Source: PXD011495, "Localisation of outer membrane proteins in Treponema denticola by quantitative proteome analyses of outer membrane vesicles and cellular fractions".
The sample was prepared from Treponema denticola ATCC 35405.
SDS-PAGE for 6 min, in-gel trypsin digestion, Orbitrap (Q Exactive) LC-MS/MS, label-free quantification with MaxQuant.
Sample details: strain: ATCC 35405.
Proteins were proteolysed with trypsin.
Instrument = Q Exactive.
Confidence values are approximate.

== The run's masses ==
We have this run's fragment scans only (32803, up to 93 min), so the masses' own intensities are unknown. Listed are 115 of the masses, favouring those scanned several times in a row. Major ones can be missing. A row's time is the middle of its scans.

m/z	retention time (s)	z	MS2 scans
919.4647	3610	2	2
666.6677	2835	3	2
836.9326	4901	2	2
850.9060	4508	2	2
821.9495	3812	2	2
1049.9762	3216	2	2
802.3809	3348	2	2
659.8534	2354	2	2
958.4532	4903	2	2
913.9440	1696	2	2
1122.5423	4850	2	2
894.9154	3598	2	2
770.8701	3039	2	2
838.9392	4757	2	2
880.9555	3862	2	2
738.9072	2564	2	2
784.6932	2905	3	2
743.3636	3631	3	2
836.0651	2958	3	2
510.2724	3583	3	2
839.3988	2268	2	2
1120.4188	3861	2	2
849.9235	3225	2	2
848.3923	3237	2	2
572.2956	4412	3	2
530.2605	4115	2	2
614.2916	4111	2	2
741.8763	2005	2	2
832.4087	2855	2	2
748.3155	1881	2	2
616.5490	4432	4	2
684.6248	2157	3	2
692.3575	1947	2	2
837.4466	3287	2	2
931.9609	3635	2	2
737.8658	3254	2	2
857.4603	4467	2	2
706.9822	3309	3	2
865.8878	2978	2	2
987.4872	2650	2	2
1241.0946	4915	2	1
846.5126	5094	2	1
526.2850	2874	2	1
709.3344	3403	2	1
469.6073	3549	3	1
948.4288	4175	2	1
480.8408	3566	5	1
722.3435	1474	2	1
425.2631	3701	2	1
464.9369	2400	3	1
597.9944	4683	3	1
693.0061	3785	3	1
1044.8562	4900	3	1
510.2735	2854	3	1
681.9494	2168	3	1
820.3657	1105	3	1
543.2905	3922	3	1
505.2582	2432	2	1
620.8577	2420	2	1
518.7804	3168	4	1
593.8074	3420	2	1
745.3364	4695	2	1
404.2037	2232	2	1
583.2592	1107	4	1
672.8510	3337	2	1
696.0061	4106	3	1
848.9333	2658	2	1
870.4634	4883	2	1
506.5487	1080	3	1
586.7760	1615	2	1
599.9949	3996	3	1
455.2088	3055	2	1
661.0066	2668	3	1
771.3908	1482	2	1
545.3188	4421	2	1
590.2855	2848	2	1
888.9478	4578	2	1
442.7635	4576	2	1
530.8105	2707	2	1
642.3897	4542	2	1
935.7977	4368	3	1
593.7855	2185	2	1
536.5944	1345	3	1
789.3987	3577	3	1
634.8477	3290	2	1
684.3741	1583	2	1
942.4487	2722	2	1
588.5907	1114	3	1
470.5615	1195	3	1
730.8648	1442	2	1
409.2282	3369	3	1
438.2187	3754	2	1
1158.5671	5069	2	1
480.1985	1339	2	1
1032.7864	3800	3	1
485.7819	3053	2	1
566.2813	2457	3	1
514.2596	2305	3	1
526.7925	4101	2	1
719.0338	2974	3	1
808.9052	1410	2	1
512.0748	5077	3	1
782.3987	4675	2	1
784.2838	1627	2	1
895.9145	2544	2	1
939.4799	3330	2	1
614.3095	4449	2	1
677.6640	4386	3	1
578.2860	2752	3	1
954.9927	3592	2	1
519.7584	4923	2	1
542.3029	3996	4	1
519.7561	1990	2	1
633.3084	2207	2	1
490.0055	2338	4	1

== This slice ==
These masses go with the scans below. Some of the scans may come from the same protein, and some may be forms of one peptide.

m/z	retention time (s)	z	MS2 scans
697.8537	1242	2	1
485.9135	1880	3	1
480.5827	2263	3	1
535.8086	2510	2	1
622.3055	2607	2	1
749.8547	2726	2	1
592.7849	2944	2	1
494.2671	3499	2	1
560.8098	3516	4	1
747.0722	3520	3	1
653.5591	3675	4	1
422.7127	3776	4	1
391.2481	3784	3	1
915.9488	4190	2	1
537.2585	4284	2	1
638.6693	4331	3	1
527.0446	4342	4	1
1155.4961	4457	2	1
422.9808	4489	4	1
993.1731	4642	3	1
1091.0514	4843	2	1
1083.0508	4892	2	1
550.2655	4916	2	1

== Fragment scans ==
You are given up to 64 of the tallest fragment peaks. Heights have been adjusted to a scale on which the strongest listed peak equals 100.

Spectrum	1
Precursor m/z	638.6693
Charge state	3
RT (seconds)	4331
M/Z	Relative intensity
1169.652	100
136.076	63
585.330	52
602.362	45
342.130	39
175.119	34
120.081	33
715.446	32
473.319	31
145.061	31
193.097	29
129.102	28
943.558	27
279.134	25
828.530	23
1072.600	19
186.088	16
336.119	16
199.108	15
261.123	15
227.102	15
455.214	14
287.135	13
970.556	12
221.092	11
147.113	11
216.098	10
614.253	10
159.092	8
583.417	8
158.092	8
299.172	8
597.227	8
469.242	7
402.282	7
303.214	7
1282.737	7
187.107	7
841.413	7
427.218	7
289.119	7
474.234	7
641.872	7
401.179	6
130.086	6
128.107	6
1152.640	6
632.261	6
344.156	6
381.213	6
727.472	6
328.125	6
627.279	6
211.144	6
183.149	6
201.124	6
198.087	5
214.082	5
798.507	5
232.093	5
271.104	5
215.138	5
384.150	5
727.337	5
Proposed sequence: SGSGGTNALPEDLLEAVKR, firm, 99%
From: Elongation factor G 1 (fusA1, Q73R08)
Interpreted peaks:
y1+ 175.119
y2+ 303.214
y3+ 402.282
y4+ 473.319
y5+ 602.362
y6+ 715.446
y7+ 828.530
y8+ 943.558
y9+ 1072.600
y10+ 1169.652
y10++ 585.330
y11+ 1282.737
y11++ 641.872
b2+ 145.061
b3+ 232.093
b8+ 632.261
y1-NH3+ 158.092
b3-H2O+ 214.082
b4-H2O+ 271.104
b5-H2O+ 328.125
b8-H2O+ 614.253
b9-H2O+ 727.337
int LP-CO 183.149
int NA 186.088
int TN-H2O 198.087
int PE-CO 199.108
int LP 211.144
int TN 216.098
int PE 227.102
int TNA 287.135
int NAL 299.172
int PED 342.130
int GTNA 344.156
int LPED 455.214

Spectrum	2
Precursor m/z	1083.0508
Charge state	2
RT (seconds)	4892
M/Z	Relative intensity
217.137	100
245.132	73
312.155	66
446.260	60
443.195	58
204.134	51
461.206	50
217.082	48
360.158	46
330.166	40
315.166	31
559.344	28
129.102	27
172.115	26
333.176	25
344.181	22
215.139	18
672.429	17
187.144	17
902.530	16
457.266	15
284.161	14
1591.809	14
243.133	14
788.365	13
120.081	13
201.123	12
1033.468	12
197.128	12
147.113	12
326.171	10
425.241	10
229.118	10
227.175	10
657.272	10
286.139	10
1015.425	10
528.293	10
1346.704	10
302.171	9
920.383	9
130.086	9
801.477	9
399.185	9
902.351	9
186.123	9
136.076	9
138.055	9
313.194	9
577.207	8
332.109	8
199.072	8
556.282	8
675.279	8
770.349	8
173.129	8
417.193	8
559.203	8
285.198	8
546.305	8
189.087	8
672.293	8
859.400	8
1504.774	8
Proposed sequence: MLDTISSASDEITELILEGK, firm, 99%
From: Elongation factor G 1 (fusA1, Q73R08)
Interpreted peaks:
y1+ 147.113
y2+ 204.134
y3+ 333.176
y4+ 446.260
y5+ 559.344
y6+ 672.429
y7+ 801.477
y12+ 1346.704
y14+ 1504.774
y15+ 1591.809
b2+ 245.132
b3+ 360.158
b4+ 461.206
y1-H2O+ 129.102
y1-NH3+ 130.086
y2-H2O+ 186.123
y3-H2O+ 315.166
b4-H2O+ 443.195
b5-H2O+ 556.282
a2+ 217.137
int IS-CO 173.129
int TI-CO 187.144
int DT-CO 189.087
int TI-H2O 197.128
int DT-H2O 199.072
int IS 201.123
int TI 215.139
int DT 217.082
int LI 227.175
int LD 229.118
int EI 243.133
int TIS-H2O 284.161
int TIS 302.171
int LDT-H2O 312.155
int EIT-H2O 326.171
int LDT 330.166
int SDE 332.109
int EIT 344.181
int ITEL 457.266

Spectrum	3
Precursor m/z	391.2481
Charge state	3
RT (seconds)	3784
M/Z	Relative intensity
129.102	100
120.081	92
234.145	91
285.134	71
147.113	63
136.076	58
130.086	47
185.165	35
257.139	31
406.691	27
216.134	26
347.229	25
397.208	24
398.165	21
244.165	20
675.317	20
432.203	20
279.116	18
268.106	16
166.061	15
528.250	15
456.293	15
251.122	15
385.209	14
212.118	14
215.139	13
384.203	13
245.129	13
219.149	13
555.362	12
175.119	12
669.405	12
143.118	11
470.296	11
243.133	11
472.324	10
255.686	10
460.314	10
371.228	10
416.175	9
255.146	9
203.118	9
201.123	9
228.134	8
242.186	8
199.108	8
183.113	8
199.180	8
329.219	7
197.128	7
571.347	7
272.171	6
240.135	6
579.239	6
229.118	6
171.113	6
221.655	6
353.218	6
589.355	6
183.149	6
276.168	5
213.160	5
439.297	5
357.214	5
Proposed sequence: LKEVLEILSK, firm, 99%
From: Elongation factor G 1 (fusA1, Q73R08)
Interpreted peaks:
y1+ 147.113
y2+ 234.145
y3+ 347.229
y4+ 460.314
y5+ 589.355
b2+ 242.186
b3+ 371.228
b4+ 470.296
y1-H2O+ 129.102
y1-NH3+ 130.086
y2-H2O+ 216.134
y3-H2O+ 329.219
y4-H2O++ 221.655
y5-H2O+ 571.347
b3-H2O+ 353.218
int KEV 357.214

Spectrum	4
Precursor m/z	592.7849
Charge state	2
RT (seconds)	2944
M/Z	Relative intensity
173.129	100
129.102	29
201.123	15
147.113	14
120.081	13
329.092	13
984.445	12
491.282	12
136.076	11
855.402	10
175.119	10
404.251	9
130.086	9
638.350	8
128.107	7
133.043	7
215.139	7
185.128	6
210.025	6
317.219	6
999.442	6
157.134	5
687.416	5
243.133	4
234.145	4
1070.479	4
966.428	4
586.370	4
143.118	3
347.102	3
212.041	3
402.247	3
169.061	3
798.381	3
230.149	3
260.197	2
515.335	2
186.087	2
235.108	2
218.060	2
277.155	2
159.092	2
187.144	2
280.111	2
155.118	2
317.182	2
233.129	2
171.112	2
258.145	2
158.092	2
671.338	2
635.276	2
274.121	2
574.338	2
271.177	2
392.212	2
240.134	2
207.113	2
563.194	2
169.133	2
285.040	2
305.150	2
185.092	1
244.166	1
Proposed sequence: SIEGC[Carbamidomethyl]FSSGIK, firm, 99%
From: Elongation factor G 1 (fusA1, Q73R08)
Interpreted peaks:
y1+ 147.113
y2+ 260.197
y3+ 317.219
y4+ 404.251
y5+ 491.282
y6+ 638.350
y7+ 798.381
y8+ 855.402
y9+ 984.445
b2+ 201.123
y1-H2O+ 129.102
y1-NH3+ 130.086
y9-H2O+ 966.428
a2+ 173.129
int GI-CO 143.118
int GI 171.112
int FS-CO 207.113
int IE-CO 215.139
int GC[Carbamidomethyl] 218.060
int FS 235.108
int SGI-H2O 240.134
int IE 243.133
int SGI 258.145
int EGC[Carbamidomethyl]-H2O 329.092
int EGC[Carbamidomethyl] 347.102
immonium F 120.081
immonium C(cam) 133.043

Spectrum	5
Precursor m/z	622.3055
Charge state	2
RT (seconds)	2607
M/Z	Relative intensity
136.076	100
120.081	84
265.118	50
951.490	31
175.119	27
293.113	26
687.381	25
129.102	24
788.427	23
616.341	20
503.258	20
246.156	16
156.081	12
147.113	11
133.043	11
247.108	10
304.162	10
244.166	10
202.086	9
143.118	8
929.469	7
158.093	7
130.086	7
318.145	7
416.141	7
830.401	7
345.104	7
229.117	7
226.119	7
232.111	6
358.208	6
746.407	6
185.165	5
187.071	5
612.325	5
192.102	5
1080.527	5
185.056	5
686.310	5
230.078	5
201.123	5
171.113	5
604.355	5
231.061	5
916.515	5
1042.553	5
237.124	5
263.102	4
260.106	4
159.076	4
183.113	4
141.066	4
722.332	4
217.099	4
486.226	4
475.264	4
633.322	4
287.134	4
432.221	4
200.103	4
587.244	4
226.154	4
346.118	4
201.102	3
Proposed sequence: YEYTAIAQER, good, 90%
From: Elongation factor G 1 (fusA1, Q73R08)
Interpreted peaks:
y1+ 175.119
y2+ 304.162
y3+ 432.221
y4+ 503.258
y5+ 616.341
y6+ 687.381
y7+ 788.427
y8+ 951.490
y9+ 1080.527
b2+ 293.113
y1-NH3+ 158.093
y2-NH3+ 287.134
y4-NH3+ 486.226
a2+ 265.118
int AQ 200.103
immonium Y 136.076

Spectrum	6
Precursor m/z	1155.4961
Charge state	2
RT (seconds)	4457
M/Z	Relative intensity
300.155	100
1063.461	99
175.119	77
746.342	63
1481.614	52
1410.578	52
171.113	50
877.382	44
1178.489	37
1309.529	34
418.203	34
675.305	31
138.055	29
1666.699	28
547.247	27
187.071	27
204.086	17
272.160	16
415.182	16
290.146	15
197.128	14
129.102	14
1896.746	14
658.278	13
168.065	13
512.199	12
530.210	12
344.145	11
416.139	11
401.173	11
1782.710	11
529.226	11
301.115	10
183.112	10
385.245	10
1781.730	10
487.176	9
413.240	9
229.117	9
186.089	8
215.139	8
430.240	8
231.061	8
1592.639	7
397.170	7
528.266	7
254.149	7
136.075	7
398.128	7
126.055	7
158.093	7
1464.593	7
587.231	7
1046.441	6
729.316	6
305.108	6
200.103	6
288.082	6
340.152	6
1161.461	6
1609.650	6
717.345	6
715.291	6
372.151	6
Proposed sequence: IGEIDDGQATMDWMAQEQDR picked at isotope +1, firm, 99%
From: Elongation factor G 1 (fusA1, Q73R08)
Interpreted peaks:
y1+ 175.119
y2+ 290.146
y3+ 418.203
y4+ 547.247
y5+ 675.305
y6+ 746.342
y7+ 877.382
y8+ 1063.461
y9+ 1178.489
y10+ 1309.529
y11+ 1410.578
y12+ 1481.614
y14+ 1666.699
y15+ 1781.730
y16+ 1896.746
b2+ 171.113
b3+ 300.155
b4+ 413.240
b5+ 528.266
y1-NH3+ 158.093
y5-NH3+ 658.278
y6-NH3+ 729.316
y8-NH3+ 1046.441
y9-NH3+ 1161.461
y12-NH3+ 1464.593
y13-NH3+ 1592.639
a3+ 272.160
a4+ 385.245
int GQ 186.089
int GE 187.071
int QA 200.103
int ID 229.117
int DD 231.061
int DDG 288.082
int DGQ 301.115
int IDD 344.145
int DGQA 372.151
int GEID 415.182
int DDGQ 416.139

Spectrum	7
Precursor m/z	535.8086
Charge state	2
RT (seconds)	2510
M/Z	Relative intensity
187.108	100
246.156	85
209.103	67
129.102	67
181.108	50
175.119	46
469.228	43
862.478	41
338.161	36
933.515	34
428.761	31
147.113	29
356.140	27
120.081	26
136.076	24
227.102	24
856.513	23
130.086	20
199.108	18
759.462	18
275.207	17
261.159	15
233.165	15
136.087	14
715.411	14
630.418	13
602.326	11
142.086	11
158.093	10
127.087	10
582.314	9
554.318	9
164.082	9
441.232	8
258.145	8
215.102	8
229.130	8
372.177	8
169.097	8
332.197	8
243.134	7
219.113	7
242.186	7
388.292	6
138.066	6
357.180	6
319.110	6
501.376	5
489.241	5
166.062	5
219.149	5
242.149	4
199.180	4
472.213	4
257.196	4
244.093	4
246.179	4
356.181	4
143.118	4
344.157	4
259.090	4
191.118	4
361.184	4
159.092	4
Proposed sequence: DVPEELIKK, firm, 99%
From: Elongation factor G 1 (fusA1, Q73R08)
Interpreted peaks:
y1+ 147.113
y2+ 275.207
y3+ 388.292
y4+ 501.376
y5+ 630.418
y6+ 759.462
y7+ 856.513
y7++ 428.761
b2+ 215.102
y1-H2O+ 129.102
y1-NH3+ 130.086
y2-H2O+ 257.196
a2+ 187.108
int EEL 372.177
int PEEL 469.228
int PEELI 582.314
Likely also present: HAFILQDAR, 2+, precursor 535.79. Ions: y1+ 175.119, b2+ 209.103, y2+ 246.156, y3+ 361.184, y4+ 489.241, y5+ 602.326, y6+ 715.411, y7+ 862.478, y8+ 933.515

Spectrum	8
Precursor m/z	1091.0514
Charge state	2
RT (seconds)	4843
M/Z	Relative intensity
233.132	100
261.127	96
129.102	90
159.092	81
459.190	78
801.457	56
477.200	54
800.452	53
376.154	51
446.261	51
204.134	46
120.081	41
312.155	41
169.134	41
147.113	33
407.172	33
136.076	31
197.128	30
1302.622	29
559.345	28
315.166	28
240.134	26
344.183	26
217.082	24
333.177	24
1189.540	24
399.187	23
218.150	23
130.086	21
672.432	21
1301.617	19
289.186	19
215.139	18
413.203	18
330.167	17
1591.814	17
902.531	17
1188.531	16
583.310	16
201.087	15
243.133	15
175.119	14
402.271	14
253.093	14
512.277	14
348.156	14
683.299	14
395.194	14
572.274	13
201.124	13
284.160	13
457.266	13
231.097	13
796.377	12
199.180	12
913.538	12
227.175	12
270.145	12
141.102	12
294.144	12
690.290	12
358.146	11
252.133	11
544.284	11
Relative to scan 2, the neutral mass is about 16.00 Da heavier. Shared peaks include scan 2's y1+, y2+, y3+, y4+, y5+, y6+ and y15+. Moved by the same mass: scan 2's b2+ to 261.127, b3+ to 376.154, b4+ to 477.200.
Proposed sequence: M[Oxidation]LDTISSASDEITELILEGK, firm, 99%
From: Elongation factor G 1 (fusA1, Q73R08)
Interpreted peaks:
y1+ 147.113
y2+ 204.134
y3+ 333.177
y4+ 446.261
y5+ 559.345
y6+ 672.432
y15+ 1591.814
b2+ 261.127
b3+ 376.154
b4+ 477.200
y1-H2O+ 129.102
y1-NH3+ 130.086
y3-H2O+ 315.166
b2-CH4SO+ 197.128
b3-CH4SO+ 312.155
b3-H2O+ 358.146
b4-CH4SO+ 413.203
b4-H2O+ 459.190
b5-H2O+ 572.274
a2+ 233.132
a3+ 348.156
int LI-CO 199.180
int IS 201.124
int TI 215.139
int DT 217.082
int LI 227.175
int TE 231.097
int EI 243.133
int LDT 330.167
int EIT 344.183
int ITEL 457.266

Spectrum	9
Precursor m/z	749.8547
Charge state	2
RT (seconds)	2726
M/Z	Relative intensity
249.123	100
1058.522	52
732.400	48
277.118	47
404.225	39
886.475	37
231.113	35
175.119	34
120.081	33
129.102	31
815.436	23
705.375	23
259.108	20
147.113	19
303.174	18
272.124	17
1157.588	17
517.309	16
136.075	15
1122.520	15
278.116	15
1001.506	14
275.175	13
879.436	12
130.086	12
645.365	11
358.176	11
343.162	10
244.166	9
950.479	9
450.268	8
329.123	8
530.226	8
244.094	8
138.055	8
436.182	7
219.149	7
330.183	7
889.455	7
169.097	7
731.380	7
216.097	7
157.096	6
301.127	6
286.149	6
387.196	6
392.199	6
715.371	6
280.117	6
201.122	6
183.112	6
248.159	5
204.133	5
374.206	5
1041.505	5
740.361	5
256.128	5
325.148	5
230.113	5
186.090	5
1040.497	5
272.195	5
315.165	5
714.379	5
Proposed sequence: EFVGDAM[Oxidation]SQITQR picked at isotope +1, firm, 99%
From: Elongation factor G 1 (fusA1, Q73R08)
Interpreted peaks:
y1+ 175.119
y2+ 303.174
y3+ 404.225
y4+ 517.309
y5+ 645.365
y6+ 732.400
y7+ 879.436
y8+ 950.479
y10+ 1122.520
b2+ 277.118
y2-NH3+ 286.149
y3-NH3+ 387.196
y6-NH3+ 715.371
y7-CH4SO+ 815.436
y8-CH4SO+ 886.475
y9-CH4SO+ 1001.506
y10-CH4SO+ 1058.522
y11-CH4SO+ 1157.588
b2-H2O+ 259.108
b3-H2O+ 358.176
b5-H2O+ 530.226
a2+ 249.123
int VG-CO 129.102
int VG 157.096
int SQ 216.097
int TQ 230.113
int GDA 244.094
int VGD 272.124
int VGDA 343.162
immonium F 120.081

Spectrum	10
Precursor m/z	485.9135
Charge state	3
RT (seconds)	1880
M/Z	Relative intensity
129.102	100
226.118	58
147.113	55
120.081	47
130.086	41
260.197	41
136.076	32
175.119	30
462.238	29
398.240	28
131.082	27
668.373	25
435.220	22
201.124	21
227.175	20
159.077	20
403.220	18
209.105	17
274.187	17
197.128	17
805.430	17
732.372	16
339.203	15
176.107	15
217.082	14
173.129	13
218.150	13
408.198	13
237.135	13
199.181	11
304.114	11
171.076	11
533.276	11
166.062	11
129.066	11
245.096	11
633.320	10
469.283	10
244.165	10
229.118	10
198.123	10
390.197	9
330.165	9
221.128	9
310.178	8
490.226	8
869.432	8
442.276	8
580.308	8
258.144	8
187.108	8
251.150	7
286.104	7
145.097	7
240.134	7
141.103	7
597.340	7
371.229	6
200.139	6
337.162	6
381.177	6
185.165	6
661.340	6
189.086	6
Proposed sequence: ASTDIVHAQAPM[Oxidation]AK, firm, 99%
From: Elongation factor G 1 (fusA1, Q73R08)
Interpreted peaks:
y1+ 147.113
y2+ 218.150
y4+ 462.238
y5+ 533.276
y6+ 661.340
y7+ 732.372
y8+ 869.432
y8++ 435.220
b2+ 159.077
y1-H2O+ 129.102
y1-NH3+ 130.086
y2-H2O+ 200.139
y2-NH3+ 201.124
y4-CH4SO+ 398.240
y6-CH4SO+ 597.340
y7-CH4SO+ 668.373
y8-CH4SO+ 805.430
y8-CH4SO++ 403.220
a2+ 131.082
int STD-H2O 286.104
int STD 304.114
int TDI 330.165
int HAQ 337.162
int HAQA 408.198

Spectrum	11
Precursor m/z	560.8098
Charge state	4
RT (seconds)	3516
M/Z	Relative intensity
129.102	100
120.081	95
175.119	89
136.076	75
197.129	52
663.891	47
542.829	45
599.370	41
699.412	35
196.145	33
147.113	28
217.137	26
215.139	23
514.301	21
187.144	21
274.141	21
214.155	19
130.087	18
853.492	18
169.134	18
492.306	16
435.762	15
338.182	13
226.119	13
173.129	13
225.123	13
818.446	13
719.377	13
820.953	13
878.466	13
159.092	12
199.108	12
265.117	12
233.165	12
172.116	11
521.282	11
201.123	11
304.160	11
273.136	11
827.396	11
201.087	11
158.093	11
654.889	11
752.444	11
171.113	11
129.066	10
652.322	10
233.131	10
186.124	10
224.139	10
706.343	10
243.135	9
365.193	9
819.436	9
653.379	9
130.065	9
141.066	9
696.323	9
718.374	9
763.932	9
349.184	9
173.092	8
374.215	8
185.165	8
Proposed sequence: QLGGKDNEAELTLTVRPLER picked at isotope +1, firm, 99%
From: Elongation factor G 1 (fusA1, Q73R08)
Interpreted peaks:
y1+ 175.119
y2+ 304.160
y4+ 514.301
y5+++ 224.139
y7++ 435.762
y8++ 492.306
y9++ 542.829
y10++ 599.370
y11++ 663.891
y12++ 699.412
y13++ 763.932
y14++ 820.953
y15++ 878.466
y1-NH3+ 158.093
y5-NH3+ 653.379
y6-NH3+ 752.444
y7-NH3+ 853.492
y11-H2O++ 654.889
b2-NH3+ 225.123
b4-H2O+ 338.182
b7-NH3+ 696.323
a2+ 214.155

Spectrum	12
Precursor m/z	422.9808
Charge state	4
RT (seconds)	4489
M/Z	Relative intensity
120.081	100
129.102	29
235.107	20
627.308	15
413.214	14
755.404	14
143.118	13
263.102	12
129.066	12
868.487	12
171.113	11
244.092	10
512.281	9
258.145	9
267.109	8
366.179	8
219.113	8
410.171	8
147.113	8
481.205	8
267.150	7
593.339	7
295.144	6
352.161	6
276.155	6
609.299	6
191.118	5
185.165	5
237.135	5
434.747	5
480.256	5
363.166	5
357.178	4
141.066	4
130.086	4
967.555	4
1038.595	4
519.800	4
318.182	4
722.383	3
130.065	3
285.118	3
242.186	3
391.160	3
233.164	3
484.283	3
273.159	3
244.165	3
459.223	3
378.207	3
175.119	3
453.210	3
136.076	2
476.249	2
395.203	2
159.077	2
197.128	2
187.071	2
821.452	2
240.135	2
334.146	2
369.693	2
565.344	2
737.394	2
Proposed sequence: IGADFFAVLKDVHEK, firm, 99%
From: Elongation factor G 1 (fusA1, Q73R08)
Interpreted peaks:
y1+ 147.113
y2+ 276.155
y3+ 413.214
y4+ 512.281
y5+ 627.308
y6+ 755.404
y6++ 378.207
y7+ 868.487
y7++ 434.747
y8+ 967.555
y8++ 484.283
y9+ 1038.595
y9++ 519.800
y10++ 593.339
b2+ 171.113
b4+ 357.178
y1-H2O+ 129.102
y1-NH3+ 130.086
y2-H2O+ 258.145
y3-H2O+ 395.203
y5-H2O+ 609.299
y6-H2O+ 737.394
y6-NH3++ 369.693
a2+ 143.118
int GA 129.066
int AD-CO 159.077
int AD 187.071
int FA-CO 191.118
int FA 219.113
int DF-CO 235.107
int VH 237.135
int LK 242.186
int GAD 244.092
int DF 263.102
int HE 267.109
int FF-CO 267.150
int FF 295.144
int FAV 318.182
int DVH 352.161
int FFA 366.179
int GADF 391.160
int DFF 410.171
int KDVH 480.256
int ADFF 481.205
immonium F 120.081

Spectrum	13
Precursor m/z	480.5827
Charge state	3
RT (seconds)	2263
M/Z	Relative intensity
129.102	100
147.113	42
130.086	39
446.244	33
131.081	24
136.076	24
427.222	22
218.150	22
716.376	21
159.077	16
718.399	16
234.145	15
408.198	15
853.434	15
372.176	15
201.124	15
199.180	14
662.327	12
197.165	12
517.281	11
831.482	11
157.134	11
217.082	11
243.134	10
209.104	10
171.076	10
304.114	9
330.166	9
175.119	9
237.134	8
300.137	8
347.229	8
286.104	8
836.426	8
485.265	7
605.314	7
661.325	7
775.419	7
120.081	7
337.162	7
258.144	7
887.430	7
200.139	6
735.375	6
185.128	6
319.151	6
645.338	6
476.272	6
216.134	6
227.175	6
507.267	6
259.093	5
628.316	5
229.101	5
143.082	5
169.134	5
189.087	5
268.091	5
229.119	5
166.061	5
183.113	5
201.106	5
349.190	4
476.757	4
Relative to scan 10, this peptide measures about 15.99 Da lighter. Recurring here: that scan's b2+, y1+ and y2+. Moved by the same mass: scan 10's y4+ to 446.244, y5+ to 517.281, y6+ to 645.338, y7+ to 716.376, y8+ to 853.434.
Proposed sequence: ASTDIVHAQAPMAK, firm, 99%
From: Elongation factor G 1 (fusA1, Q73R08)
Interpreted peaks:
y1+ 147.113
y2+ 218.150
y3+ 349.190
y4+ 446.244
y5+ 517.281
y6+ 645.338
y7+ 716.376
y8+ 853.434
y8++ 427.222
y9++ 476.757
b2+ 159.077
y1-H2O+ 129.102
y1-NH3+ 130.086
y2-H2O+ 200.139
y2-NH3+ 201.124
y6-NH3+ 628.316
a2+ 131.081
int STD-H2O 286.104
int APM 300.137
int STD 304.114
int TDI 330.166
int HAQ 337.162
int HAQA 408.198

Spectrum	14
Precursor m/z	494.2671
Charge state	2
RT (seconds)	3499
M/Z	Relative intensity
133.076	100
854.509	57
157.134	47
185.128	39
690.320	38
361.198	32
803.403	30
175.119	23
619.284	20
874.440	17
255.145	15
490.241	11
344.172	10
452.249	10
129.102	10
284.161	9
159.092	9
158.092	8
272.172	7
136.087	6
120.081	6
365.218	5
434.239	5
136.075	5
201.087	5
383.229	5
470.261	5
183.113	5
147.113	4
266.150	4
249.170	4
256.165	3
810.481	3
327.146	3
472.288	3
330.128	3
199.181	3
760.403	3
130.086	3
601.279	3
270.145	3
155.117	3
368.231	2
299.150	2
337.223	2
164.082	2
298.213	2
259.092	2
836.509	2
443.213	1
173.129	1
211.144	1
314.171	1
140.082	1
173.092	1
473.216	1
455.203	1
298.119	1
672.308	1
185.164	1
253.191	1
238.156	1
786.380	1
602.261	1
Proposed sequence: LALAEEWR, firm, 99%
From: Elongation factor G 1 (fusA1, Q73R08)
Interpreted peaks:
y1+ 175.119
y2+ 361.198
y3+ 490.241
y4+ 619.284
y5+ 690.320
y6+ 803.403
y7+ 874.440
b2+ 185.128
b3+ 298.213
y1-NH3+ 158.092
y2-NH3+ 344.172
y3-NH3+ 473.216
y4-H2O+ 601.279
y4-NH3+ 602.261
y5-H2O+ 672.308
y6-NH3+ 786.380
a2+ 157.134
int AE-CO 173.092
int AE 201.087
int ALA 256.165
int EE 259.092
int LAE 314.171
int AEE 330.128
int LAEE 443.213
immonium W 159.092

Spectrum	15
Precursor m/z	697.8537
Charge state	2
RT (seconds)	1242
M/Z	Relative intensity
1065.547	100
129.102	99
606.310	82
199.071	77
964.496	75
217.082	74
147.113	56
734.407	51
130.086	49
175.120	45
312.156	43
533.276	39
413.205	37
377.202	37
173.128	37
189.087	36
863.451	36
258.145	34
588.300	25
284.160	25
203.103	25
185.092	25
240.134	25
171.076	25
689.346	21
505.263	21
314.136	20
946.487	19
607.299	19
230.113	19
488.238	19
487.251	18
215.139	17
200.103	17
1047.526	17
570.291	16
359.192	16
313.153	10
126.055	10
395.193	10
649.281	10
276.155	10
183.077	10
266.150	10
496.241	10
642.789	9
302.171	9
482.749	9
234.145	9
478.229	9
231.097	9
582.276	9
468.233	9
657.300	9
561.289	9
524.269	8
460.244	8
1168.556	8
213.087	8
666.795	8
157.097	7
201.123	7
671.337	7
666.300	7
Proposed sequence: ESITTEKTQTEK, firm, 99%
From: Elongation factor G 1 (fusA1, Q73R08)
Interpreted peaks:
y1+ 147.113
y2+ 276.155
y3+ 377.202
y4+ 505.263
y5+ 606.310
y6+ 734.407
y7+ 863.451
y8+ 964.496
y8++ 482.749
y9+ 1065.547
y9++ 533.276
b2+ 217.082
y1-H2O+ 129.102
y1-NH3+ 130.086
y2-H2O+ 258.145
y3-H2O+ 359.192
y4-H2O+ 487.251
y4-NH3+ 488.238
y5-H2O+ 588.300
y8-H2O+ 946.487
y9-H2O+ 1047.526
y9-H2O++ 524.269
b2-H2O+ 199.071
b3-H2O+ 312.156
b4-H2O+ 413.205
a2+ 189.087
a3+ 302.171
prec-NH3++ 689.346
int SI-CO 173.128
int TT-H2O 185.092
int SI 201.123
int TT 203.103
int TE-H2O 213.087
int IT 215.139
int TQ 230.113
int TE 231.097
int TTEK 460.244

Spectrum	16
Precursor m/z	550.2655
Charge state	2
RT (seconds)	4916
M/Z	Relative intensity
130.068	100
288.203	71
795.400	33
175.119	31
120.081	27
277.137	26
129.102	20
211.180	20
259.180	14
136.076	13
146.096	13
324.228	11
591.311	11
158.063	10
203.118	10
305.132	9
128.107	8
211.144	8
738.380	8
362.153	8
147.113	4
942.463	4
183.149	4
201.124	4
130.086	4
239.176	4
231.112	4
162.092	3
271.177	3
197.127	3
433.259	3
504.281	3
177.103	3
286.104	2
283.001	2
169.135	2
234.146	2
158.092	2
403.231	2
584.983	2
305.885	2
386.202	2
Proposed sequence: [Delta:H(2)C(2)]-MFGFSTDLR, good, 90%
From: Elongation factor G 1 (fusA1, Q73R08)
Interpreted peaks:
y1+ 175.119
y2+ 288.203
y3+ 403.231
y4+ 504.281
y5+ 591.311
y6+ 738.380
y7+ 795.400
y8+ 942.463
b1+ 158.063
b2+ 305.132
b3+ 362.153
y1-NH3+ 158.092
y2-NH3+ 271.177
y3-NH3+ 386.202
a1+ 130.068
a2+ 277.137
immonium F 120.081

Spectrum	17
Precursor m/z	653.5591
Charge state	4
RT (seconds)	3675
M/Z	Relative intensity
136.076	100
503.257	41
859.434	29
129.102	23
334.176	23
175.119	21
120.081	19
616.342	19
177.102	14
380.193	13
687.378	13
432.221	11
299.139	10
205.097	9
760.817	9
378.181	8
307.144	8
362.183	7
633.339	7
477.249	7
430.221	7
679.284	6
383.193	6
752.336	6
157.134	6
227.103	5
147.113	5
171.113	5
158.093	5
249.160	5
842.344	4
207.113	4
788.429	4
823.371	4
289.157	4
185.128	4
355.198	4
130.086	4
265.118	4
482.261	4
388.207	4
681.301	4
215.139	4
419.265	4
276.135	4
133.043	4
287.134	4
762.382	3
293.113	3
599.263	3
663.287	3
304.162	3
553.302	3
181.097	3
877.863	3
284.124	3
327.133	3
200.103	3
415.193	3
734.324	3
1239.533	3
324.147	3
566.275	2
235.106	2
Proposed sequence: EIHWDAATEGEKYEYTAIAQER picked at isotope +1, firm, 99%
From: Elongation factor G 1 (fusA1, Q73R08)
Interpreted peaks:
y1+ 175.119
y2+ 304.162
y3+ 432.221
y4+ 503.257
y5+ 616.342
y6+ 687.378
y7+ 788.429
b3+ 380.193
b4+ 566.275
b5+ 681.301
b6+ 752.336
b7+ 823.371
b11+ 1239.533
y1-NH3+ 158.093
y2-NH3+ 287.134
y3-NH3+ 415.193
b3-H2O+ 362.183
b5-H2O+ 663.287
b6-H2O+ 734.324
a2+ 215.139
int AI-CO 157.134
int AI 185.128
int AQ 200.103
int YT 265.118
int YE 293.113
int HW 324.147
immonium Y 136.076

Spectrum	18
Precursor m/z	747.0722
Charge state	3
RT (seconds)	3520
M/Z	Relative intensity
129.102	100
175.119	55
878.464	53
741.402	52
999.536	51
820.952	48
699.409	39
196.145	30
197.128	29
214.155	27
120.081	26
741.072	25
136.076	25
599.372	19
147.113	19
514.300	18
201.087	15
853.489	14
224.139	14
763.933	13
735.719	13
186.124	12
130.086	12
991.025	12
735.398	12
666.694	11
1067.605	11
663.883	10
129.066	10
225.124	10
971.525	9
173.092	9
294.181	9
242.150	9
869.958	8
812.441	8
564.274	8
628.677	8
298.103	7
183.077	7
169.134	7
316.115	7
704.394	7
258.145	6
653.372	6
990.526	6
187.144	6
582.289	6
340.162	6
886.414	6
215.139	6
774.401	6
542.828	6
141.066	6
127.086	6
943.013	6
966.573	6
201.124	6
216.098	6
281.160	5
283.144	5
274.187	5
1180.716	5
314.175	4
Proposed sequence: QLGGKDNEAELTLTVRPLER, firm, 99%
From: Elongation factor G 1 (fusA1, Q73R08)
Interpreted peaks:
y1+ 175.119
y4+ 514.300
y9++ 542.828
y10++ 599.372
y12++ 699.409
y13++ 763.933
y14++ 820.952
y15++ 878.464
y18++ 999.536
y18+++ 666.694
b2+ 242.150
y5-NH3+ 653.372
y7-NH3+ 853.489
y8-NH3+ 966.573
y10-NH3+ 1180.716
y14-NH3++ 812.441
y15-NH3++ 869.958
y18-H2O++ 990.526
y18-NH3++ 991.025
b2-H2O+ 224.139
b2-NH3+ 225.124
b3-H2O+ 281.160
b6-NH3+ 582.289
a2+ 214.155
prec-H2O+++ 741.072
prec-NH3+++ 741.402
int EA-CO 173.092
int EA-H2O 183.077
int GK 186.124
int LT-CO 187.144
int LT-H2O 197.128
int EA 201.087
int TV 201.124
int LT 215.139

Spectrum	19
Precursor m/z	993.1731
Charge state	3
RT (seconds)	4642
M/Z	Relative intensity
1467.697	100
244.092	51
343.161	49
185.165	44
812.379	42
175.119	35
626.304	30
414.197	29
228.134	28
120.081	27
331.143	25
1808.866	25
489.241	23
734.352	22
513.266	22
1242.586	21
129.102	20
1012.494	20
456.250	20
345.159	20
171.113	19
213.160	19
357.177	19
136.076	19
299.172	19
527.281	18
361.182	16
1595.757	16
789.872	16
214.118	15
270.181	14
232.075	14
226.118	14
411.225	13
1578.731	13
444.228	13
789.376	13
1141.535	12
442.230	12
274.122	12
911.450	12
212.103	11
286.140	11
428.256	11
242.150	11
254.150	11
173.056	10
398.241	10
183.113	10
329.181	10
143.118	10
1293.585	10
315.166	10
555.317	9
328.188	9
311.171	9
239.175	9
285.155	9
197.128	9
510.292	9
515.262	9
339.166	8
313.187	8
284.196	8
Proposed sequence: VLDGAVAVLC[Carbamidomethyl]AVGGVQPQTETVWHQADR picked at isotope +1, firm, 99%
From: Elongation factor G 1 (fusA1, Q73R08)
Interpreted peaks:
y1+ 175.119
y3+ 361.182
y4+ 489.241
y5+ 626.304
y6+ 812.379
y7+ 911.450
y8+ 1012.494
y9+ 1141.535
y10+ 1242.586
y12+ 1467.697
y12++ 734.352
y13+ 1595.757
y16+ 1808.866
b2+ 213.160
b3+ 328.188
b5+ 456.250
b6+ 555.317
y13-NH3+ 1578.731
y13-H2O++ 789.376
y13-NH3++ 789.872
a2+ 185.165
int AV-CO 143.118
int AV 171.113
int DG 173.056
int VGG 214.118
int QP 226.118
int VQ 228.134
int C[Carbamidomethyl]A 232.075
int AVA 242.150
int DGA 244.092
int VAV 270.181
int LC[Carbamidomethyl] 274.122
int AVL 284.196
int GVQ 285.155
int LDG 286.140
int GAVA 299.172
int VGGV 313.187
int C[Carbamidomethyl]AV 331.143
int DGAV 343.161
int LC[Carbamidomethyl]A 345.159
int LDGA 357.177
int AVLC[Carbamidomethyl] 444.228

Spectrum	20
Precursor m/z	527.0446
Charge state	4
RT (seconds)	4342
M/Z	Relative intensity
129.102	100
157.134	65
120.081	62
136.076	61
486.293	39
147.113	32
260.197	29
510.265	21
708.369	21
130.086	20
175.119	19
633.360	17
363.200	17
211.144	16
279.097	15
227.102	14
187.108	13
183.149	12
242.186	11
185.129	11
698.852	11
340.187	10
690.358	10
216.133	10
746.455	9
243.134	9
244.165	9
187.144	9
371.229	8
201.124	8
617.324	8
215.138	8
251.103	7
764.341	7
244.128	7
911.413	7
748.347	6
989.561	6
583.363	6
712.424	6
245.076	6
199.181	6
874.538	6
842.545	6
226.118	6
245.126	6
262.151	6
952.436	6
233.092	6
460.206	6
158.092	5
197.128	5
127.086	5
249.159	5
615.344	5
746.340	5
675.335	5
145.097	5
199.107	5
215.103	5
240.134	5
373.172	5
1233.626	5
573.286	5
Proposed sequence: LKEVLEILSKEDPTFTSR, firm, 99%
From: Elongation factor G 1 (fusA1, Q73R08)
Interpreted peaks:
y1+ 175.119
y2+ 262.151
y3+ 363.200
y4+ 510.265
y6+ 708.369
y8+ 952.436
b2+ 242.186
b3+ 371.229
b6+ 712.424
b16+++ 615.344
y1-NH3+ 158.092
y2-NH3+ 245.126
y6-H2O+ 690.358
int KED 373.172
int SKED 460.206
immonium F 120.081

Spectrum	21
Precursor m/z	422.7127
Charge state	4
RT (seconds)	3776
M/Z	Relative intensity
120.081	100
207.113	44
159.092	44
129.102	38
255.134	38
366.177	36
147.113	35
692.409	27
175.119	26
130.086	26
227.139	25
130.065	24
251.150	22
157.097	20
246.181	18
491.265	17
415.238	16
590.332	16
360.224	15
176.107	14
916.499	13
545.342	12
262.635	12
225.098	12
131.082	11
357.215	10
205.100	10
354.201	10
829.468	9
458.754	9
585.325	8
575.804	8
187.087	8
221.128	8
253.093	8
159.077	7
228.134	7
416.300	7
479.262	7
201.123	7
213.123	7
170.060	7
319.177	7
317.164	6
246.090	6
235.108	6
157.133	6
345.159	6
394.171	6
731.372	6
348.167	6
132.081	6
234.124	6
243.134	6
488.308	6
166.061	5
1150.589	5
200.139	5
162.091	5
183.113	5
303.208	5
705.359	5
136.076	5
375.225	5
Proposed sequence: ASFTMSFSHFEIKR, firm, 99%
From: Elongation factor G 1 (fusA1, Q73R08)
Interpreted peaks:
y1+ 175.119
y3+ 416.300
y4+ 545.342
y5+ 692.409
y6+ 829.468
y6++ 415.238
y7+ 916.499
y7++ 458.754
y9++ 575.804
b2+ 159.077
y3-NH3++ 200.139
a2+ 131.082
immonium F 120.081

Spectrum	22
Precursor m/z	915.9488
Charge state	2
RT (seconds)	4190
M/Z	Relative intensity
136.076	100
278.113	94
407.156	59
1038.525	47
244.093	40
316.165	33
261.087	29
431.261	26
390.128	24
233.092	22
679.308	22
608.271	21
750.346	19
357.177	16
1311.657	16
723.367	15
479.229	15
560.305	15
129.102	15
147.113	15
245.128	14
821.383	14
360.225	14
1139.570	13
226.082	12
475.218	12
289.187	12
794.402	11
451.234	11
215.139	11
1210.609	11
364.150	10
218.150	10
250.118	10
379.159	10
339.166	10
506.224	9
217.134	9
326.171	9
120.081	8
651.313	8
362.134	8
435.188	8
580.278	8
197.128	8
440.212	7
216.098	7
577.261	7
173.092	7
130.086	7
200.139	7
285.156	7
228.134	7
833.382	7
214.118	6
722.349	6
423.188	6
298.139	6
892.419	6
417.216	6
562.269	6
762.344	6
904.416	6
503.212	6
Proposed sequence: YNELTATPFAYEAAAAK, firm, 99%
From: Elongation factor G 1 (fusA1, Q73R08)
Interpreted peaks:
y1+ 147.113
y2+ 218.150
y3+ 289.187
y4+ 360.225
y5+ 431.261
y6+ 560.305
y7+ 723.367
y8+ 794.402
y10+ 1038.525
y11+ 1139.570
y12+ 1210.609
y13+ 1311.657
b2+ 278.113
b3+ 407.156
y1-H2O+ 129.102
y1-NH3+ 130.086
y2-H2O+ 200.139
b2-NH3+ 261.087
b3-NH3+ 390.128
b4-NH3+ 503.212
a2+ 250.118
a3+ 379.159
int TA 173.092
int LT-H2O 197.128
int AAA 214.118
int LT 215.139
int NE-CO 216.098
int PF-CO 217.134
int NE-H2O 226.082
int NE 244.093
int PF 245.128
int AAAA 285.156
int PFA 316.165
int NEL-H2O 339.166
int NEL 357.177
int AYE 364.150
int ATPF 417.216
int AYEA 435.188
int PFAY 479.229
int PFAYE 608.271
int PFAYEA 679.308
immonium F 120.081
immonium Y 136.076

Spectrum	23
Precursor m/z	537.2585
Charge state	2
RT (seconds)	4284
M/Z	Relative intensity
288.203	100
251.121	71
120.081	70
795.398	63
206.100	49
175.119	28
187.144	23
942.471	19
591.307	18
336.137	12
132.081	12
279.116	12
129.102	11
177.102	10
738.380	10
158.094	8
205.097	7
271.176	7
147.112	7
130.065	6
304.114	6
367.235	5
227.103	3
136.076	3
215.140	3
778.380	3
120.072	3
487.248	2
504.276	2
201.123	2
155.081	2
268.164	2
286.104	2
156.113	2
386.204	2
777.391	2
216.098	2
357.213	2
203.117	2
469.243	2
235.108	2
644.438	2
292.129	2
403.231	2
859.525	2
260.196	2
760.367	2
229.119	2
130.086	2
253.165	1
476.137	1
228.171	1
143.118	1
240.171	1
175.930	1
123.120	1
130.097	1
Compared with scan 16, the neutral mass is about 26.01 Da lighter. The peaks in common include scan 16's y1+, y2+, y3+, y4+, y5+, y6+, y7+ and y8+. Shifted by that mass: scan 16's b2+ to 279.116, b3+ to 336.137.
Proposed sequence: MFGFSTDLR, firm, 99%
From: Elongation factor G 1 (fusA1, Q73R08)
Interpreted peaks:
y1+ 175.119
y2+ 288.203
y3+ 403.231
y4+ 504.276
y5+ 591.307
y6+ 738.380
y7+ 795.398
y8+ 942.471
b2+ 279.116
b3+ 336.137
y1-NH3+ 158.094
y2-NH3+ 271.176
y3-NH3+ 386.204
y4-NH3+ 487.248
y7-H2O+ 777.391
y7-NH3+ 778.380
a2+ 251.121
int FG-CO 177.102
int DL-CO 201.123
int FG 205.097
int DL 229.119
int FS 235.108
int STD-H2O 286.104
int GFS 292.129
int STD 304.114
immonium F 120.081

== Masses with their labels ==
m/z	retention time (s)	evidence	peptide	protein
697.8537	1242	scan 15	ESITTEKTQTEK	fusA1
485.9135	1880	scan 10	ASTDIVHAQAPM[Oxidation]AK	fusA1
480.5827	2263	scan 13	ASTDIVHAQAPMAK	fusA1
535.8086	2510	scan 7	DVPEELIKK	fusA1
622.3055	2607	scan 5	YEYTAIAQER	fusA1
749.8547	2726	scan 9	EFVGDAM[Oxidation]SQITQR picked at isotope +1	fusA1
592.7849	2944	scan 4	SIEGC[Carbamidomethyl]FSSGIK	fusA1
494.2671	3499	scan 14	LALAEEWR	fusA1
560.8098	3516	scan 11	QLGGKDNEAELTLTVRPLER picked at isotope +1	fusA1
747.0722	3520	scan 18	QLGGKDNEAELTLTVRPLER	fusA1
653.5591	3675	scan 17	EIHWDAATEGEKYEYTAIAQER picked at isotope +1	fusA1
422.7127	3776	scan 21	ASFTMSFSHFEIKR	fusA1
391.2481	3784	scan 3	LKEVLEILSK	fusA1
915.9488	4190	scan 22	YNELTATPFAYEAAAAK	fusA1
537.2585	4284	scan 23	MFGFSTDLR	fusA1
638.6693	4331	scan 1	SGSGGTNALPEDLLEAVKR	fusA1
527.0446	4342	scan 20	LKEVLEILSKEDPTFTSR	fusA1
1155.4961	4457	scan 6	IGEIDDGQATMDWMAQEQDR picked at isotope +1	fusA1
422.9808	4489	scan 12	IGADFFAVLKDVHEK	fusA1
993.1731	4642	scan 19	VLDGAVAVLC[Carbamidomethyl]AVGGVQPQTETVWHQADR picked at isotope +1	fusA1
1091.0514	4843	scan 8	M[Oxidation]LDTISSASDEITELILEGK	fusA1
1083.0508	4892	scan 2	MLDTISSASDEITELILEGK	fusA1
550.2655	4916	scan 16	[Delta:H(2)C(2)]-MFGFSTDLR	fusA1

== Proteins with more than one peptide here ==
- Scans 1, 2, 3, 4, 5, 6, 7, 8, 9, 10, 11, 12, 13, 14, 15, 16, 17, 18, 19, 20, 21, 22 and 23: 19 peptides of Elongation factor G 1 (fusA1, Q73R08). These scans cover residues 35-54, 93-120, 135-149, 178-207, 210-238, 418-435, 479-490, 494-513, 529-558, 575-591, 618-630, 641-663 and 670-683 of its 683 residues.